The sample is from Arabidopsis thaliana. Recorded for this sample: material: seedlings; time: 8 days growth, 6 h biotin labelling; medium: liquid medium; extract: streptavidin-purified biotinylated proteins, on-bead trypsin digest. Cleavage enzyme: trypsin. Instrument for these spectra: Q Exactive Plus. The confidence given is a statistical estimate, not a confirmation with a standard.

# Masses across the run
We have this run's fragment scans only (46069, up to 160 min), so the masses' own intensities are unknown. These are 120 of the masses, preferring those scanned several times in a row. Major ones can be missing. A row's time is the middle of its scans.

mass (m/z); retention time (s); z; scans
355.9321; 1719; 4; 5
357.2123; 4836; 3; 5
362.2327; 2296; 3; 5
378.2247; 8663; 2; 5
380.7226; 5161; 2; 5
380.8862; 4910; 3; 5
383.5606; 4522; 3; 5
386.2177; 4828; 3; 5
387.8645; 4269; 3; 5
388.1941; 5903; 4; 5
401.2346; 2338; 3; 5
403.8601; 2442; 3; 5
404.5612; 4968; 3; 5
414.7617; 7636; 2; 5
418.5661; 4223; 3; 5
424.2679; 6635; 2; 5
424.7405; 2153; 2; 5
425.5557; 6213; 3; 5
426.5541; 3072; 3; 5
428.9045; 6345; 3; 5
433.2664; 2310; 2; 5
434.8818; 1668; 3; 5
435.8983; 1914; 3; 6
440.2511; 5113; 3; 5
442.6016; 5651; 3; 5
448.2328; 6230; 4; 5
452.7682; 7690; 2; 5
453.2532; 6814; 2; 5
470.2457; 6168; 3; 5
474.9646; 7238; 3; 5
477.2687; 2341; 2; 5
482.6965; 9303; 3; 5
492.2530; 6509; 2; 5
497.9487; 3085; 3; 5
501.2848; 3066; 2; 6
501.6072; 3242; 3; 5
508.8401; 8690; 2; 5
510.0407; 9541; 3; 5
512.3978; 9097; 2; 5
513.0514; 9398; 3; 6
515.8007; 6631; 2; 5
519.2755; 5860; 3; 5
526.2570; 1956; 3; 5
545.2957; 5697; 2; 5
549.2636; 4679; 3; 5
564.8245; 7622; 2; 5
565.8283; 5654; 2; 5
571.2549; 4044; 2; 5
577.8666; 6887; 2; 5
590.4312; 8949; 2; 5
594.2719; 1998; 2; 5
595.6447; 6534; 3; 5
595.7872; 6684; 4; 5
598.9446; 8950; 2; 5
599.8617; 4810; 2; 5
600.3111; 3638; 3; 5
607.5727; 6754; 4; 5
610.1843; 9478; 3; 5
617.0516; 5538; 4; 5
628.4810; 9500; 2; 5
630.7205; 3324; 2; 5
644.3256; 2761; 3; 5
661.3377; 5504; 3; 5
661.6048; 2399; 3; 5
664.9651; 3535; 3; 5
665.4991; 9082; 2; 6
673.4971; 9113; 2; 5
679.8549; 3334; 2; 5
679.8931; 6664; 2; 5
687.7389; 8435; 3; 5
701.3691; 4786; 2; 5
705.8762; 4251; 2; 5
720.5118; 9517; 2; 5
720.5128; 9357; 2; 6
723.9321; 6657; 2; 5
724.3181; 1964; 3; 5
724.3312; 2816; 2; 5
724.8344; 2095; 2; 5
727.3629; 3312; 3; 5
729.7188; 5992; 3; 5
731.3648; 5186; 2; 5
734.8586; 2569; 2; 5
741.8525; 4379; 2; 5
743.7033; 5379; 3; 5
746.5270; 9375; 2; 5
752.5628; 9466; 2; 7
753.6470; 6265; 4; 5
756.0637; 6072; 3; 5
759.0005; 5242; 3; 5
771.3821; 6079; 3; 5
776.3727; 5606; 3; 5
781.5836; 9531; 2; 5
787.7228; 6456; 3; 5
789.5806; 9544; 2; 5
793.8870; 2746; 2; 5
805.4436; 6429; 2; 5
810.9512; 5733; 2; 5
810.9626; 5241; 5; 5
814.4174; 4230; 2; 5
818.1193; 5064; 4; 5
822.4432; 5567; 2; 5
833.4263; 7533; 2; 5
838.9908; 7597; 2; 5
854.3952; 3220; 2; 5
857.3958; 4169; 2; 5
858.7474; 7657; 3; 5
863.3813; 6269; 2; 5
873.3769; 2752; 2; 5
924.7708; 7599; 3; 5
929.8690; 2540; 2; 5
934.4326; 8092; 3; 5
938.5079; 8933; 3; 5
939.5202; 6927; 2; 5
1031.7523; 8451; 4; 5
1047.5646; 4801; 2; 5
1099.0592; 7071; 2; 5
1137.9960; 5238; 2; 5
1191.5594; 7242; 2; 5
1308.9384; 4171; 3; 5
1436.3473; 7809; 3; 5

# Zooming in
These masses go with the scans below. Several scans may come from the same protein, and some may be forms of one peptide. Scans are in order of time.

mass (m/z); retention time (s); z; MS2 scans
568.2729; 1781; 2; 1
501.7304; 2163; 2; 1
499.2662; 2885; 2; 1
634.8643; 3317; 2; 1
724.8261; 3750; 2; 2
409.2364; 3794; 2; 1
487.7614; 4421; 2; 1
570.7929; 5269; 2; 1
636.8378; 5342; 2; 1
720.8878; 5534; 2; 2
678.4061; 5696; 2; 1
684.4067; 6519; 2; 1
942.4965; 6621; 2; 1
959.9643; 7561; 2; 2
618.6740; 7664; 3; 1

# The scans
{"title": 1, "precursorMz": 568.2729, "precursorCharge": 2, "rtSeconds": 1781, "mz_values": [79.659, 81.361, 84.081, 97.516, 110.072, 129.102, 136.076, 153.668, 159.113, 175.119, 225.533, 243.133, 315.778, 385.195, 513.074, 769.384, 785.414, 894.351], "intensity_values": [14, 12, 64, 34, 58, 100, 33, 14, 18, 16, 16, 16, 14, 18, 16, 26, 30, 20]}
Potential peptides: no confident match

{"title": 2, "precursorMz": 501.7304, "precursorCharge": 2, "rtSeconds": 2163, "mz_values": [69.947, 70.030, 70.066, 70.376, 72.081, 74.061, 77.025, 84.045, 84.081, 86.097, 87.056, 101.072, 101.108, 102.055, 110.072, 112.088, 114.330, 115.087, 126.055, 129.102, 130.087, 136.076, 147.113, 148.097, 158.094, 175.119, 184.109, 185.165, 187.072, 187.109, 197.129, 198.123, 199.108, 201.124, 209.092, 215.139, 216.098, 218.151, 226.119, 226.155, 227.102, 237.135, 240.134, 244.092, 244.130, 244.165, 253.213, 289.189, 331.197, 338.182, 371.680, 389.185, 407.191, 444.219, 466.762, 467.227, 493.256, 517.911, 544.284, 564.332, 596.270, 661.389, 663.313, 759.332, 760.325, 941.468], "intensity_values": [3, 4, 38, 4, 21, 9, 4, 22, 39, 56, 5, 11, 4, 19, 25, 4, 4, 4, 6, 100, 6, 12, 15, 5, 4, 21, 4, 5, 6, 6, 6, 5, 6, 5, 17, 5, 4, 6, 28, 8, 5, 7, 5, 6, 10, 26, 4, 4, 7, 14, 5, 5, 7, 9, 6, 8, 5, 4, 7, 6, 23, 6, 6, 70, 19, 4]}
Potential peptides:
#1 DKYEEYR [0.99]
From: Large ribosomal subunit protein eL8z (RPL7AA, P49692) (or a close relative)
Peak labels: 84.045 imm E-H2O, 84.081 imm K-NH3, 101.108 imm K, 102.055 imm E, 112.088 imm R-NH3, 136.076 imm Y, 158.094 y1-NH3+, 175.119 y1+, 226.119 b2-H2O+, 227.102 b2-NH3+, 244.130 b2+, 338.182 y2+, 389.185 b3-H2O+, 407.191 b3+, 444.219 y6++, 467.227 y3+, 596.270 y4+, 759.332 y5+

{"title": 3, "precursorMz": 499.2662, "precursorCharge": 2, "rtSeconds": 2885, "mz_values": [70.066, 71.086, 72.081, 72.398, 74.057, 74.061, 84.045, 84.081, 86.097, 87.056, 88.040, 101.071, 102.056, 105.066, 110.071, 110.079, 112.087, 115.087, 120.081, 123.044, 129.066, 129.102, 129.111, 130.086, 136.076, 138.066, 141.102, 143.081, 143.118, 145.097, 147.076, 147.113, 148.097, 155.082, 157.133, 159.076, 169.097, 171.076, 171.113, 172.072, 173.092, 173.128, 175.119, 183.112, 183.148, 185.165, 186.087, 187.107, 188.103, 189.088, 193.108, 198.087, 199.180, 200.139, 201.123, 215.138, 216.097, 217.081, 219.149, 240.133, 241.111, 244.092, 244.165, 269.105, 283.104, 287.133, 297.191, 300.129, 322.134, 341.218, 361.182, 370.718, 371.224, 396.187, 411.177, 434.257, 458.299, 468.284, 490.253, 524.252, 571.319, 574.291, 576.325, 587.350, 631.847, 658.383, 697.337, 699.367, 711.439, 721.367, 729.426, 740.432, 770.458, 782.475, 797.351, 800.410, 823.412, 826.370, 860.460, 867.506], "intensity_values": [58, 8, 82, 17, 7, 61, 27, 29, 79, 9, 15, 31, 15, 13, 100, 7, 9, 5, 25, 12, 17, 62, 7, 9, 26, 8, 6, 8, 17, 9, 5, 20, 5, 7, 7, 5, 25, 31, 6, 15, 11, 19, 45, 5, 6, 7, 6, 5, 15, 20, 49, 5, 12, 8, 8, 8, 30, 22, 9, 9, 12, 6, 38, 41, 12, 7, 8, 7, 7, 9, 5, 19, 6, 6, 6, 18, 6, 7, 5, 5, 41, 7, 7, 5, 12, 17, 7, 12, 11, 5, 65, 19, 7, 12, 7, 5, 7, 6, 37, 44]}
Potential peptides:
#1 HMAALAVER [0.99]
From: Type II inositol polyphosphate 5-phosphatase 15 (IP5P15, Q84W55)
Peak labels: 72.081 imm V, 84.045 imm E-H2O, 86.097 imm L/I, 102.056 imm E, 110.071 imm H, 112.087 imm R-NH3, 175.119 y1+, 241.111 a2+, 269.105 b2+, 287.133 y2-NH3+, 322.134 b3-H2O+, 411.177 b4+, 490.253 precursor-H2O++, 587.350 y5+, 658.383 y6+, 729.426 y7+, 823.412 b8+, 860.460 y8+

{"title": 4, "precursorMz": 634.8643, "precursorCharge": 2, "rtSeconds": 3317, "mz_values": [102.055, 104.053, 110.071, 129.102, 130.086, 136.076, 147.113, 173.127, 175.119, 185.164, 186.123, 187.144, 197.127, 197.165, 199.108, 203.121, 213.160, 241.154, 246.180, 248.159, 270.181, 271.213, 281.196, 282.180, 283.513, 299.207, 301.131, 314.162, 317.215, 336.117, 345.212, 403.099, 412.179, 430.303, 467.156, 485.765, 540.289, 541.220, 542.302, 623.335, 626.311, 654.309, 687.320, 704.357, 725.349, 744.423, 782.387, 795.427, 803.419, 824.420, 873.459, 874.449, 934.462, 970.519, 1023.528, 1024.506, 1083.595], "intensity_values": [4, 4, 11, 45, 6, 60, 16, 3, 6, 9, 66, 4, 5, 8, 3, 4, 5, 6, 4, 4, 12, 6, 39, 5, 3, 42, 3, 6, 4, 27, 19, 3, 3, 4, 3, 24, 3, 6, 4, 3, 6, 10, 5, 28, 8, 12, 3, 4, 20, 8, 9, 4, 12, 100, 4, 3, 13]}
Potential peptides:
#1 GKLPEGQEIAVK [0.99]
From: G-type lectin S-receptor-like serine/threonine-protein kinase At1g11330 (At1g11330, Q9SXB8)
Peak labels: 102.055 imm E, 129.102 y1-H2O+, 130.086 y1-NH3+, 147.113 y1+, 186.123 b2+, 246.180 y2+, 271.213 a3+, 281.196 b3-H2O+, 282.180 b3-NH3+, 299.207 b3+, 317.215 y3+, 412.179 PEGQ internal, 430.303 y4+, 485.765 y9++, 541.220 PEGQE internal, 542.302 y10++, 654.309 PEGQEI internal, 744.423 y7+, 873.459 y8+, 970.519 y9+, 1023.528 b10+, 1083.595 y10+
Likely also present: DGYMVSSGQPTK/2 at m/z 635.29, with 248.159 y2+, 336.117 b3+, 345.212 y3+, 467.156 b4+, 704.357 y7+, 803.419 y8+, 934.462 y9+

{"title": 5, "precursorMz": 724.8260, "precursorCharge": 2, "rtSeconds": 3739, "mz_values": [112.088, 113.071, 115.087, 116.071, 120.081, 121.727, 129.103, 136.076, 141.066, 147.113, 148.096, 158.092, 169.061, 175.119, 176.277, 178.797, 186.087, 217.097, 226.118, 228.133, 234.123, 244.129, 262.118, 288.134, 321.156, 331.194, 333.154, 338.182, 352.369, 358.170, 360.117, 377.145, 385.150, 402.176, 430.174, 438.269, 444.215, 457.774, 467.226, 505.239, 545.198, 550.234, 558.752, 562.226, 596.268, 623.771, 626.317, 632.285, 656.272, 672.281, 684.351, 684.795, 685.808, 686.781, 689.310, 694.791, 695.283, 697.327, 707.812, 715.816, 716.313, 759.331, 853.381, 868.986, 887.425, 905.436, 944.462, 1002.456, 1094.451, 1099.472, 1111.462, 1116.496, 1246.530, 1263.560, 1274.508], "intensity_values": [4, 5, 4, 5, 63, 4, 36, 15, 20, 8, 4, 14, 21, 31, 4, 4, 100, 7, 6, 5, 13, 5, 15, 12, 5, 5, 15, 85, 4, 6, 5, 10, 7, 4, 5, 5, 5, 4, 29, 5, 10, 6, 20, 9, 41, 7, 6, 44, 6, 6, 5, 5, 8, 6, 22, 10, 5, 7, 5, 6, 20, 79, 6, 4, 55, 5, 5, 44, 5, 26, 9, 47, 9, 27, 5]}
Compared with scan 2, this peptide measures about 446.19 Da heavier. Recurring here: scan 2's y1+, y2+, y3+, y4+, y5+ and y6++. Shifted by that mass: that scan's b3+ to 853.381 (b7+ here).
Potential peptides:
#1 ANFNDKYEEYR [0.99]
From: Large ribosomal subunit protein eL8z (RPL7AA, P49692) (or a close relative)
Peak labels: 112.088 imm R-NH3, 120.081 imm F, 136.076 imm Y, 158.092 a2+, 169.061 b2-NH3+, 175.119 y1+, 186.087 b2+, 234.123 NF-CO internal, 244.129 DK internal, 262.118 NF internal, 321.156 y2-NH3+, 333.154 b3+, 338.182 y2+, 358.170 NDK internal, 377.145 FND internal, 430.174 b4-NH3+, 444.215 y6++, 467.226 y3+, 505.239 FNDK internal, 545.198 b5-NH3+, 550.234 y8-NH3++, 558.752 y8++, 562.226 b5+, 596.268 y4+, 623.771 y9-NH3++, 632.285 y9++, 689.310 y10++, 715.816 precursor-H2O++, 716.313 precursor-NH3++, 759.331 y5+, 853.381 b7+, 887.425 y6+, 1002.456 y7+, 1094.451 b9-NH3+, 1099.472 y8-NH3+, 1111.462 b9+, 1116.496 y8+, 1246.530 y9-NH3+, 1263.560 y9+

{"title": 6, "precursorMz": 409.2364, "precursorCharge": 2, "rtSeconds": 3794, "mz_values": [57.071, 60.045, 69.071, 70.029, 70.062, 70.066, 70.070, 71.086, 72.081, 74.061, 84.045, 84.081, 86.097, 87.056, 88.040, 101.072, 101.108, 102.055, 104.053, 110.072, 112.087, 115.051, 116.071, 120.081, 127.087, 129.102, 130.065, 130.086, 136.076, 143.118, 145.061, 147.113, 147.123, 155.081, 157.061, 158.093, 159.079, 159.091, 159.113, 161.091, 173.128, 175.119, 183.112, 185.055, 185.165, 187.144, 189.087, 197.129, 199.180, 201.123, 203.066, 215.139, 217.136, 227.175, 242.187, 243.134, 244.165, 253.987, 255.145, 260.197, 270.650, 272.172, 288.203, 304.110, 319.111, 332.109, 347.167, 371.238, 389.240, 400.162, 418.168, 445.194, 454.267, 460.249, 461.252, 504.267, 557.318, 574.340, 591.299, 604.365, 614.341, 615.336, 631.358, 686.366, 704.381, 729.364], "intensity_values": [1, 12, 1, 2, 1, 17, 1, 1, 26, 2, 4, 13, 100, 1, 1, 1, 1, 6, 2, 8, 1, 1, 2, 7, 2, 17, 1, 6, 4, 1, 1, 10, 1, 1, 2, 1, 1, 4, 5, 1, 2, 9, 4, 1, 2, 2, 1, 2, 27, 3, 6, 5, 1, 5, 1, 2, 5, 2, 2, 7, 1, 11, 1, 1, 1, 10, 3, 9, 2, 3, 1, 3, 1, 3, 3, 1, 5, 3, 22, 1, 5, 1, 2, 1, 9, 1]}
Potential peptides:
#1 LLSDELK [0.98]
From: UDP-glycosyltransferase 79B2 (UGT79B2, Q9T080) (or a close relative)
Peak labels: 60.045 imm S, 84.045 imm E-H2O, 84.081 imm K-NH3, 86.097 imm L/I, 88.040 imm D, 101.108 imm K, 102.055 imm E, 129.102 y1-H2O+, 130.086 y1-NH3+, 147.113 y1+, 173.128 LS-CO internal, 183.112 LS-H2O internal, 185.055 SD-H2O internal, 199.180 a2+, 201.123 LS internal, 203.066 SD internal, 215.139 EL-CO internal, 227.175 b2+, 242.187 y2-H2O+, 243.134 EL internal, 260.197 y2+, 332.109 SDE internal, 389.240 y3+, 445.194 LSDE internal, 504.267 y4+, 591.299 y5+, 686.366 y6-H2O+, 704.381 y6+

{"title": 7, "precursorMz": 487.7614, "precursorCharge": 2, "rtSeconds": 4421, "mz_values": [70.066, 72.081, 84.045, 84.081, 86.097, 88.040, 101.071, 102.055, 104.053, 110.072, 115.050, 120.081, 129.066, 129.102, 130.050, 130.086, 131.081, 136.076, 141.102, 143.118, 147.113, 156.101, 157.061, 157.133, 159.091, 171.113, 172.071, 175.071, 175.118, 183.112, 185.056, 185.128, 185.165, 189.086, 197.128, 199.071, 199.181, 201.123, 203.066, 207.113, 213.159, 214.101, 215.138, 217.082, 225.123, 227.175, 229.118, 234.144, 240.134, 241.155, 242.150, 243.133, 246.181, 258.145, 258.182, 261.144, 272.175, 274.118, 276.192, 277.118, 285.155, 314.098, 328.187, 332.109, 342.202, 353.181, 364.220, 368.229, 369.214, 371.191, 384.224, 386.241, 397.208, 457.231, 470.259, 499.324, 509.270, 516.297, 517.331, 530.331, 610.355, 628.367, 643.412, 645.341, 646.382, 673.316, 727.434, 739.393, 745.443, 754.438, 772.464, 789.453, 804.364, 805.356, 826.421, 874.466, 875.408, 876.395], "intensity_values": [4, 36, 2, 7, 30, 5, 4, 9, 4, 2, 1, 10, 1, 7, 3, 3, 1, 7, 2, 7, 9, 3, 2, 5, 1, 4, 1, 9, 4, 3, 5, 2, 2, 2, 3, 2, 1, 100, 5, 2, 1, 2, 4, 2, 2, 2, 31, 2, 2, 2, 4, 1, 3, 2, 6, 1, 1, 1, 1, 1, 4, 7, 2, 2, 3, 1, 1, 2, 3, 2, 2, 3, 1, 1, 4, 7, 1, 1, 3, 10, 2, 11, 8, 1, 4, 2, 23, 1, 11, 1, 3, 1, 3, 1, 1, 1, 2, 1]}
Potential peptides:
#1 DSEIGNLVK [0.99]
From: UDP-glycosyltransferase 79B2 (UGT79B2, Q9T080) (or a close relative)
Peak labels: 72.081 imm V, 84.045 imm E-H2O, 84.081 imm K-NH3, 86.097 imm L/I, 88.040 a1+, 102.055 imm E, 129.102 y1-H2O+, 130.086 y1-NH3+, 147.113 y1+, 175.071 a2+, 185.056 b2-H2O+, 203.066 b2+, 246.181 y2+, 285.155 IGN internal, 314.098 b3-H2O+, 332.109 b3+, 384.224 GNLV internal, 530.331 y5+, 643.412 y6+, 754.438 y7-H2O+

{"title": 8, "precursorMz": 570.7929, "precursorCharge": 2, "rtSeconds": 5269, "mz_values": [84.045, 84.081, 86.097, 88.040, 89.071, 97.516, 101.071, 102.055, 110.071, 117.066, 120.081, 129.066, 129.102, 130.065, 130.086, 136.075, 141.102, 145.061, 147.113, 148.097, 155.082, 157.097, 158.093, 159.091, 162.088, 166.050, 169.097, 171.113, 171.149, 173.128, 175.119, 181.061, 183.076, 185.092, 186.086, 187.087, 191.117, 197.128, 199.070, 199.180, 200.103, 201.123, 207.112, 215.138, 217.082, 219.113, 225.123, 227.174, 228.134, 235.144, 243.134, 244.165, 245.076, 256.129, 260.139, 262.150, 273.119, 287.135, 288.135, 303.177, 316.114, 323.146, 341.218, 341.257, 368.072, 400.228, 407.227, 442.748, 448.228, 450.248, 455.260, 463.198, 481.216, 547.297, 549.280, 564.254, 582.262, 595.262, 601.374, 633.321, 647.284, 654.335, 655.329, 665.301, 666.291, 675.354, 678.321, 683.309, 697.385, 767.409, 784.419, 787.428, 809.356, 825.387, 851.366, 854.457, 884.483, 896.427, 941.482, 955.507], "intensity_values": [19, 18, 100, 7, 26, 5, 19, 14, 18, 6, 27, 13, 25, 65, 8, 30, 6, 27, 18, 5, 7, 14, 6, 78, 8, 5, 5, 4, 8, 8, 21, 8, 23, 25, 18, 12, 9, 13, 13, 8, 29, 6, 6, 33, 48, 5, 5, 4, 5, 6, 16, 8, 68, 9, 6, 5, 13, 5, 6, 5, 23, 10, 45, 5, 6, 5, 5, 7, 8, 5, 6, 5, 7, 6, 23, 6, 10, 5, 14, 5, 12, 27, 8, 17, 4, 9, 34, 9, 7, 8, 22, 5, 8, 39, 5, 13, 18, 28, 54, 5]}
Potential peptides:
#1 AQSSLGFFQR [0.99]
From: Type II inositol polyphosphate 5-phosphatase 15 (IP5P15, Q84W55)
Peak labels: 84.045 imm Q-NH3, 86.097 imm L/I, 101.071 imm Q, 120.081 imm F, 158.093 y1-NH3+, 175.119 y1+, 183.076 b2-NH3+, 200.103 b2+, 287.135 b3+, 303.177 y2+, 450.248 y3+, 654.335 y5+, 854.457 y7+, 941.482 y8+
Likely also present: DEAFETWSR/2 at m/z 570.75, with 245.076 b2+, 262.150 y2+, 316.114 b3+, 448.228 y3+, 549.280 y4+, 678.321 y5+, 825.387 y6+, 896.427 y7+

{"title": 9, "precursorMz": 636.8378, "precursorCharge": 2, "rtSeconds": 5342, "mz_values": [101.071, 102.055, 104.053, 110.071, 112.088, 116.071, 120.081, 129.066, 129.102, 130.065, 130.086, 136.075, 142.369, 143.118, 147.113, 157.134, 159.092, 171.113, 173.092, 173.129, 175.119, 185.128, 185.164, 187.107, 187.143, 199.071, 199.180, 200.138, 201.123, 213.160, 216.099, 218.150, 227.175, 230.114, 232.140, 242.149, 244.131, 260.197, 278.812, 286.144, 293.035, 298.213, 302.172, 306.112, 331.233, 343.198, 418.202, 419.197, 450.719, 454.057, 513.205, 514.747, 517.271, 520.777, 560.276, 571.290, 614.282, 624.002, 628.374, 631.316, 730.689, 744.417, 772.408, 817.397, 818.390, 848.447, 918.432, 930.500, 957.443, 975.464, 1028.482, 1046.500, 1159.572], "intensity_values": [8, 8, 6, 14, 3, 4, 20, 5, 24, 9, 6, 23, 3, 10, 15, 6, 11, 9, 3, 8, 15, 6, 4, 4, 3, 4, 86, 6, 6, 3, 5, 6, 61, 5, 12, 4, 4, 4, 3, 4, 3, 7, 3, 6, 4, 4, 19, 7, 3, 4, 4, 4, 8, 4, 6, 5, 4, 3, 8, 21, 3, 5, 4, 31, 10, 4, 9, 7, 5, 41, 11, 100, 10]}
Potential peptides:
#1 ILAGTWNVGEGR [0.99]
From: Type II inositol polyphosphate 5-phosphatase 15 (IP5P15, Q84W55)
Peak labels: 101.071 AG-CO internal, 102.055 imm E, 112.088 imm R-NH3, 129.066 AG internal, 157.134 LA-CO internal, 159.092 imm W, 175.119 y1+, 185.128 LA internal, 199.180 a2+, 227.175 b2+, 230.114 AGT internal, 232.140 y2+, 242.149 LAG internal, 298.213 b3+, 343.198 LAGT internal, 418.202 y4+, 450.719 y8-H2O++, 514.747 y10-H2O++, 517.271 y5+, 571.290 y11-H2O++, 614.282 y6-NH3+, 631.316 y6+, 817.397 y7+, 918.432 y8+, 957.443 y9-H2O+, 975.464 y9+, 1028.482 y10-H2O+, 1046.500 y10+, 1159.572 y11+

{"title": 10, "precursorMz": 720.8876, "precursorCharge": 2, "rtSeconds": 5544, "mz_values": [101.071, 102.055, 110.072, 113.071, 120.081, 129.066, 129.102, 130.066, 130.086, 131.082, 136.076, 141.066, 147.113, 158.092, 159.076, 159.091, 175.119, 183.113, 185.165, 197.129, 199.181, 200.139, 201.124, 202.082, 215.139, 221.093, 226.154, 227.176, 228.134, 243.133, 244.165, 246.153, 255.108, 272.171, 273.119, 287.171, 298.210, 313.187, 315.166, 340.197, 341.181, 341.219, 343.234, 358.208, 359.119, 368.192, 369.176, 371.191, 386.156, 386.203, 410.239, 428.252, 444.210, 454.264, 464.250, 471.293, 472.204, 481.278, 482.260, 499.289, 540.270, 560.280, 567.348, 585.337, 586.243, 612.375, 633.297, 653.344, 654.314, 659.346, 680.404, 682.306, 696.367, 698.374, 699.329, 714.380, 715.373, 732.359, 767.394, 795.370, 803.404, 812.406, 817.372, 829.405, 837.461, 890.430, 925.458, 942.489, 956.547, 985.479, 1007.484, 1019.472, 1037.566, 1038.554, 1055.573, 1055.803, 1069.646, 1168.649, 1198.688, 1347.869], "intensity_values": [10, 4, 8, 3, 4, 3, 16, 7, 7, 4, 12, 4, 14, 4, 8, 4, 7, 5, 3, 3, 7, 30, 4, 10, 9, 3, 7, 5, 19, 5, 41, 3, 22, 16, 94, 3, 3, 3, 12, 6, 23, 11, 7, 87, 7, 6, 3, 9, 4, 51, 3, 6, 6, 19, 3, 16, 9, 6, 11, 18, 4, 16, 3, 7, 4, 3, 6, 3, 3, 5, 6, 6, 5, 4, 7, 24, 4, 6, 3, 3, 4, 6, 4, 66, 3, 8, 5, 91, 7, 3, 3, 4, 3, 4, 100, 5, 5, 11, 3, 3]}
Potential peptides:
#1 ASNILLDENLNPK [0.99]
From: G-type lectin S-receptor-like serine/threonine-protein kinase At1g11330 (At1g11330, Q9SXB8) (or a close relative)
Peak labels: 102.055 imm E, 129.102 y1-H2O+, 130.086 y1-NH3+, 131.082 a2+, 141.066 b2-H2O+, 147.113 y1+, 159.076 b2+, 199.181 IL-CO internal, 200.139 NI-CO internal, 202.082 SN internal, 226.154 y2-H2O+, 227.176 IL internal, 228.134 NI internal, 244.165 y2+, 255.108 b3-H2O+, 273.119 b3+, 315.166 SNI internal, 340.197 y3-H2O+, 341.181 y3-NH3+, 341.219 NIL internal, 358.208 y3+, 359.119 DEN internal, 368.192 b4-H2O+, 369.176 b4-NH3+, 386.203 b4+, 428.252 SNIL internal, 454.264 y4-NH3+, 471.293 y4+, 472.204 LDEN internal, 481.278 b5-H2O+, 482.260 b5-NH3+, 499.289 b5+, 585.337 y5+, 612.375 b6+, 696.367 y6-H2O+, 714.380 y6+, 829.405 y7+, 925.458 y8-NH3+, 942.489 y8+, 1037.566 y9-H2O+, 1038.554 y9-NH3+, 1055.573 y9+, 1168.649 y10+
Likely also present: LEQIYLHSLPVK/2 at m/z 720.42, with 243.133 b2+, 343.234 y3+, 371.191 b3+, 680.404 y6+, 1069.646 y9+

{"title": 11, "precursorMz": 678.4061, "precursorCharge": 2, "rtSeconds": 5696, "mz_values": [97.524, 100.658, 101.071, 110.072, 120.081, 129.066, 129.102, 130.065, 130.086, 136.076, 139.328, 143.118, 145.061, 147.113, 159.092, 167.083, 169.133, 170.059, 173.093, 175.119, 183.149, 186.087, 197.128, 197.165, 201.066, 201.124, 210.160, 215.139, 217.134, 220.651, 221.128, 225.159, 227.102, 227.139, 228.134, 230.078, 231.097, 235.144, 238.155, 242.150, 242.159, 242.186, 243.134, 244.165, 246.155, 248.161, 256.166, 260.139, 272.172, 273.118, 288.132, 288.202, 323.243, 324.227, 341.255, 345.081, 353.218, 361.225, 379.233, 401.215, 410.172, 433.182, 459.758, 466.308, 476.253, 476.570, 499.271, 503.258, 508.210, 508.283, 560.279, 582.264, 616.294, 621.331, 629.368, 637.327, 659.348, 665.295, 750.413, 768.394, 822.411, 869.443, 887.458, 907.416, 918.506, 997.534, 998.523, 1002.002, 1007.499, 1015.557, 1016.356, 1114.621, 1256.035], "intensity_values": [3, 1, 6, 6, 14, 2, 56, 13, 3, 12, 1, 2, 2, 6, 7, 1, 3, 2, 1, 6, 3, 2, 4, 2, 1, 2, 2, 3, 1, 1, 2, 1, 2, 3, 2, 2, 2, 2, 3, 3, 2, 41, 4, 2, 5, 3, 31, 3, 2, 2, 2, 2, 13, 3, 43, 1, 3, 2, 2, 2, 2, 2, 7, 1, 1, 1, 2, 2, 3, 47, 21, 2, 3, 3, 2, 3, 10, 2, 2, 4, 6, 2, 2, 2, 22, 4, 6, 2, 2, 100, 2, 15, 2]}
Potential peptides:
#1 LKVPPALNQFTK [0.99]
From: Large ribosomal subunit protein eL8z (RPL7AA, P49692) (or a close relative)
Peak labels: 101.071 imm Q, 120.081 imm F, 129.102 y1-H2O+, 130.086 y1-NH3+, 147.113 y1+, 169.133 VP-CO internal, 197.128 VP internal, 225.159 b2-NH3+, 228.134 LN internal, 242.186 b2+, 248.161 y2+, 323.243 b3-H2O+, 324.227 b3-NH3+, 341.255 b3+, 379.233 PPAL internal, 459.758 y8++, 503.258 LNQF internal, 508.283 y9++, 637.327 y5+, 750.413 y6+, 918.506 y8+, 998.523 y9-NH3+, 1015.557 y9+, 1114.621 y10+

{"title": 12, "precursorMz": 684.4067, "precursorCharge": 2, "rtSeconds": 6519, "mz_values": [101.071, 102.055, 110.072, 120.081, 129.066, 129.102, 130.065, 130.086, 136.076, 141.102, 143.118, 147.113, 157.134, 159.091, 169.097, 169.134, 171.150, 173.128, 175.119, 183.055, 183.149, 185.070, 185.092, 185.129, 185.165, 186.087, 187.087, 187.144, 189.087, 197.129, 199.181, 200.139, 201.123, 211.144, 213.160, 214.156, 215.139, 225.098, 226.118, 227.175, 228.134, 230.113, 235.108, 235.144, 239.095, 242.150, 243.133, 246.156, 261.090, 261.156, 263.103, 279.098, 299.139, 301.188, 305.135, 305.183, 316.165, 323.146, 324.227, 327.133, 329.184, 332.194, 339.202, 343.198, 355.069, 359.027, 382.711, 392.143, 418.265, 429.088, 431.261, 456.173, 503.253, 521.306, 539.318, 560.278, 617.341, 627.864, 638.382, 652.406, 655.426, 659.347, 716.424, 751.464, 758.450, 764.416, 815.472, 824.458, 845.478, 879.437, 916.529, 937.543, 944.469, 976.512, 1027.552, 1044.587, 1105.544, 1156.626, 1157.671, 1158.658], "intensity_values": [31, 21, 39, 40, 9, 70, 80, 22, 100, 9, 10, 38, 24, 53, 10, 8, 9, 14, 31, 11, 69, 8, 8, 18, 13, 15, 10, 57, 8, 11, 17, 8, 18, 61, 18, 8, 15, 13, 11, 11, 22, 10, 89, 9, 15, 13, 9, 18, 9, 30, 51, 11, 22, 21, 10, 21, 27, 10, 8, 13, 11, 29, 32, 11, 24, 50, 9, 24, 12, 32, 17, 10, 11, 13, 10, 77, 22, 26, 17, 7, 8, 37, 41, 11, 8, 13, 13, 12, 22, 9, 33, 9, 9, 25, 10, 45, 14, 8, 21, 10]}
Potential peptides:
#1 IPIQTVVWVANK [0.99]
From: G-type lectin S-receptor-like serine/threonine-protein kinase At1g11330 (At1g11330, Q9SXB8)
Peak labels: 101.071 imm Q, 129.102 y1-H2O+, 130.086 y1-NH3+, 147.113 y1+, 159.091 imm W, 183.149 a2+, 211.144 b2+, 261.156 y2+, 324.227 b3+, 329.184 QTV internal, 332.194 y3+, 339.202 PIQ internal, 343.198 IQT internal, 431.261 y4+, 539.318 PIQTV internal, 617.341 y5+, 627.864 y11++, 652.406 b6+, 751.464 b7+, 815.472 y7+, 916.529 y8+, 937.543 b8+, 1027.552 y9-NH3+, 1044.587 y9+, 1157.671 y10+

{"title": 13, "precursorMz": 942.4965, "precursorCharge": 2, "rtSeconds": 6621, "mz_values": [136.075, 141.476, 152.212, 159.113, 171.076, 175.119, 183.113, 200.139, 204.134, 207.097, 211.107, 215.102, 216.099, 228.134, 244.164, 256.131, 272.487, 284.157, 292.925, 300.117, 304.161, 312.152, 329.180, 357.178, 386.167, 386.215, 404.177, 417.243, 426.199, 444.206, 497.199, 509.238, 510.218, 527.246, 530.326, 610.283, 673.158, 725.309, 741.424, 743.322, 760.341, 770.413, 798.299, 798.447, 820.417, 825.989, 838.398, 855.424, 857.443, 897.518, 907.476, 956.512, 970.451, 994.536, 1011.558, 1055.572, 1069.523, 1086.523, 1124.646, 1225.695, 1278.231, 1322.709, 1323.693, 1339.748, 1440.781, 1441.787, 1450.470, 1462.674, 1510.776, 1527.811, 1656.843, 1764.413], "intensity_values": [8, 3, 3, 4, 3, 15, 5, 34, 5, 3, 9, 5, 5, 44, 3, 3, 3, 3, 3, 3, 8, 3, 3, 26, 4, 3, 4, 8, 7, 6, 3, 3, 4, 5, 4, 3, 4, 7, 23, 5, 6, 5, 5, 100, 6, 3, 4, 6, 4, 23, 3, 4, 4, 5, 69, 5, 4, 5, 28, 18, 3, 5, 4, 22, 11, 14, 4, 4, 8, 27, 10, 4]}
Potential peptides:
#1 NLESTNTINVGPNLLER [0.99]
From: UDP-glycosyltransferase 79B2 (UGT79B2, Q9T080)
Peak labels: 175.119 y1+, 200.139 a2+, 211.107 b2-NH3+, 216.099 TN internal, 228.134 b2+, 304.161 y2+, 329.180 a3+, 357.178 b3+, 404.177 STNT internal, 417.243 y3+, 426.199 b4-H2O+, 444.206 b4+, 527.246 b5-H2O+, 530.326 y4+, 741.424 y6+, 743.322 b7-NH3+, 760.341 b7+, 798.447 y7+, 820.417 y15-NH3++, 855.424 b8-H2O+, 897.518 y8+, 970.451 b9-NH3+, 994.536 y9-NH3+, 1011.558 y9+, 1069.523 b10-NH3+, 1086.523 b10+, 1124.646 y10+, 1225.695 y11+, 1322.709 y12-NH3+, 1339.748 y12+, 1440.781 y13+, 1441.787 y13+ 13C, 1510.776 y14-NH3+, 1527.811 y14+, 1656.843 y15+

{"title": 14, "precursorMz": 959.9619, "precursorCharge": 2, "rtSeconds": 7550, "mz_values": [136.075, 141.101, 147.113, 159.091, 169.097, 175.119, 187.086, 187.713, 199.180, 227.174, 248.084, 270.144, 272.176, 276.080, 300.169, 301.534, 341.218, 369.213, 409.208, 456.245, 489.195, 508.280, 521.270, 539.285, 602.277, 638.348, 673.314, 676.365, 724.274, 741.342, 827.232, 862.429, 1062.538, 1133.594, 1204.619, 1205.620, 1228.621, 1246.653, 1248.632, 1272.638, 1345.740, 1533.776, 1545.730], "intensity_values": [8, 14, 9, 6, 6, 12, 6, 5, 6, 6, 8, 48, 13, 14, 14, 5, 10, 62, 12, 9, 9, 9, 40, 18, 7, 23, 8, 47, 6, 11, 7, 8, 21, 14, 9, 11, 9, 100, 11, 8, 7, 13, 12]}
Potential peptides:
#1 LWNDGEAASLADPAVFDK [0.99]
From: G-type lectin S-receptor-like serine/threonine-protein kinase At1g11330 (At1g11330, Q9SXB8)
Peak labels: 147.113 y1+, 159.091 imm W, 272.176 a2+, 300.169 b2+, 409.208 y3+, 508.280 y4+, 676.365 y6+, 862.429 y8+, 1062.538 y10+, 1204.619 y12+, 1205.620 y12+ 13C

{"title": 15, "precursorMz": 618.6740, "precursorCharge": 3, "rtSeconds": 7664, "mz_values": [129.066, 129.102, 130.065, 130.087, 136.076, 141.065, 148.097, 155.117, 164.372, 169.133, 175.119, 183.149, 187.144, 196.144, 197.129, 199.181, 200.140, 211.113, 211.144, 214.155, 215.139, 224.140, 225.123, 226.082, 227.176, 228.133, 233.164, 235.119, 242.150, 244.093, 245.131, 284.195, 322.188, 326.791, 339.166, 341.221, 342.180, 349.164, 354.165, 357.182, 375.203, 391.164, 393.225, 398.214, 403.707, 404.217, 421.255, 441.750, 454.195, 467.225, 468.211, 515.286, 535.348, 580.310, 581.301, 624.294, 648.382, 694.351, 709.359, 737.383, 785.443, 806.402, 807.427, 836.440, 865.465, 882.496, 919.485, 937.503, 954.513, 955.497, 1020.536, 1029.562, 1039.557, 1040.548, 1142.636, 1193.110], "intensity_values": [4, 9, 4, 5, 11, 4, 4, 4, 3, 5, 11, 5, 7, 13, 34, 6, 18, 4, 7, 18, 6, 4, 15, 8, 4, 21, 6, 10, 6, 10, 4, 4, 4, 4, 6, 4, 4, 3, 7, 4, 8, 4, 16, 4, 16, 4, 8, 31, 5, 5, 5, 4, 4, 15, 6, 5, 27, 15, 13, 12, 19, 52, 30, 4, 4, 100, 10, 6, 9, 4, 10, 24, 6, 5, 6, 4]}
Potential peptides:
#1 QLENLNLFPHNIVFR [0.99]
From: UDP-glycosyltransferase 79B2 (UGT79B2, Q9T080)
Peak labels: 175.119 y1+, 200.140 NL-CO internal, 214.155 a2+, 224.140 b2-H2O+, 225.123 b2-NH3+, 226.082 EN-H2O internal, 228.133 NL internal, 235.119 PH internal, 242.150 b2+, 244.093 EN internal, 245.131 FP internal, 322.188 y2+, 341.221 LNL internal, 342.180 NLN internal, 349.164 PHN internal, 354.165 b3-NH3+, 375.203 NLF internal, 393.225 y6++, 421.255 y3+, 441.750 y7++, 467.225 b4-H2O+, 468.211 b4-NH3+, 515.286 y8++, 580.310 b5-H2O+, 648.382 y5+, 694.351 b6-H2O+, 785.443 y6+, 807.427 b7-H2O+, 865.465 y7-NH3+, 882.496 y7+, 954.513 b8-H2O+, 955.497 b8-NH3+, 1029.562 y8+, 1142.636 y9+

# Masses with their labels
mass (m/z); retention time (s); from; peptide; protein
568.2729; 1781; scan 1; unknown; -
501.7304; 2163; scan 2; DKYEEYR; RPL7AA (or a close relative)
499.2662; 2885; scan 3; HMAALAVER; IP5P15
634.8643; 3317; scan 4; GKLPEGQEIAVK; At1g11330
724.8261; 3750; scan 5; ANFNDKYEEYR; RPL7AA (or a close relative)
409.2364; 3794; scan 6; LLSDELK; UGT79B2 (or a close relative)
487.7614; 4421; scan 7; DSEIGNLVK; UGT79B2 (or a close relative)
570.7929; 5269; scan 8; AQSSLGFFQR; IP5P15
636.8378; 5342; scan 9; ILAGTWNVGEGR; IP5P15
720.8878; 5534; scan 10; ASNILLDENLNPK; At1g11330 (or a close relative)
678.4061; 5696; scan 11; LKVPPALNQFTK; RPL7AA (or a close relative)
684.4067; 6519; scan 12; IPIQTVVWVANK; At1g11330
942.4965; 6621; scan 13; NLESTNTINVGPNLLER; UGT79B2
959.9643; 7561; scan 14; LWNDGEAASLADPAVFDK; At1g11330
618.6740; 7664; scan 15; QLENLNLFPHNIVFR; UGT79B2

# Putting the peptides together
- Scans 2, 5 and 11: 3 peptides of Large ribosomal subunit protein eL8z (RPL7AA, P49692). These scans cover residues 66-77 and 215-225 of its 257 residues. Each could also come from a close relative.
- Scans 3, 8 and 9: 3 peptides of Type II inositol polyphosphate 5-phosphatase 15 (IP5P15, Q84W55). These scans cover residues 271-279, 371-380 and 540-551 of its 1101 residues.
- Scans 4, 10, 12 and 14: 4 peptides of G-type lectin S-receptor-like serine/threonine-protein kinase At1g11330 (At1g11330, Q9SXB8). These scans cover residues 78-89, 541-552, 652-664 and 744-761 of its 842 residues. 1 of the peptides could also come from a close relative.
- Scans 6, 7, 13 and 15: 4 peptides of UDP-glycosyltransferase 79B2 (UGT79B2, Q9T080). These scans cover residues 47-61, 176-192, 373-379 and 408-416 of its 455 residues. 2 of the peptides could also come from a close relative.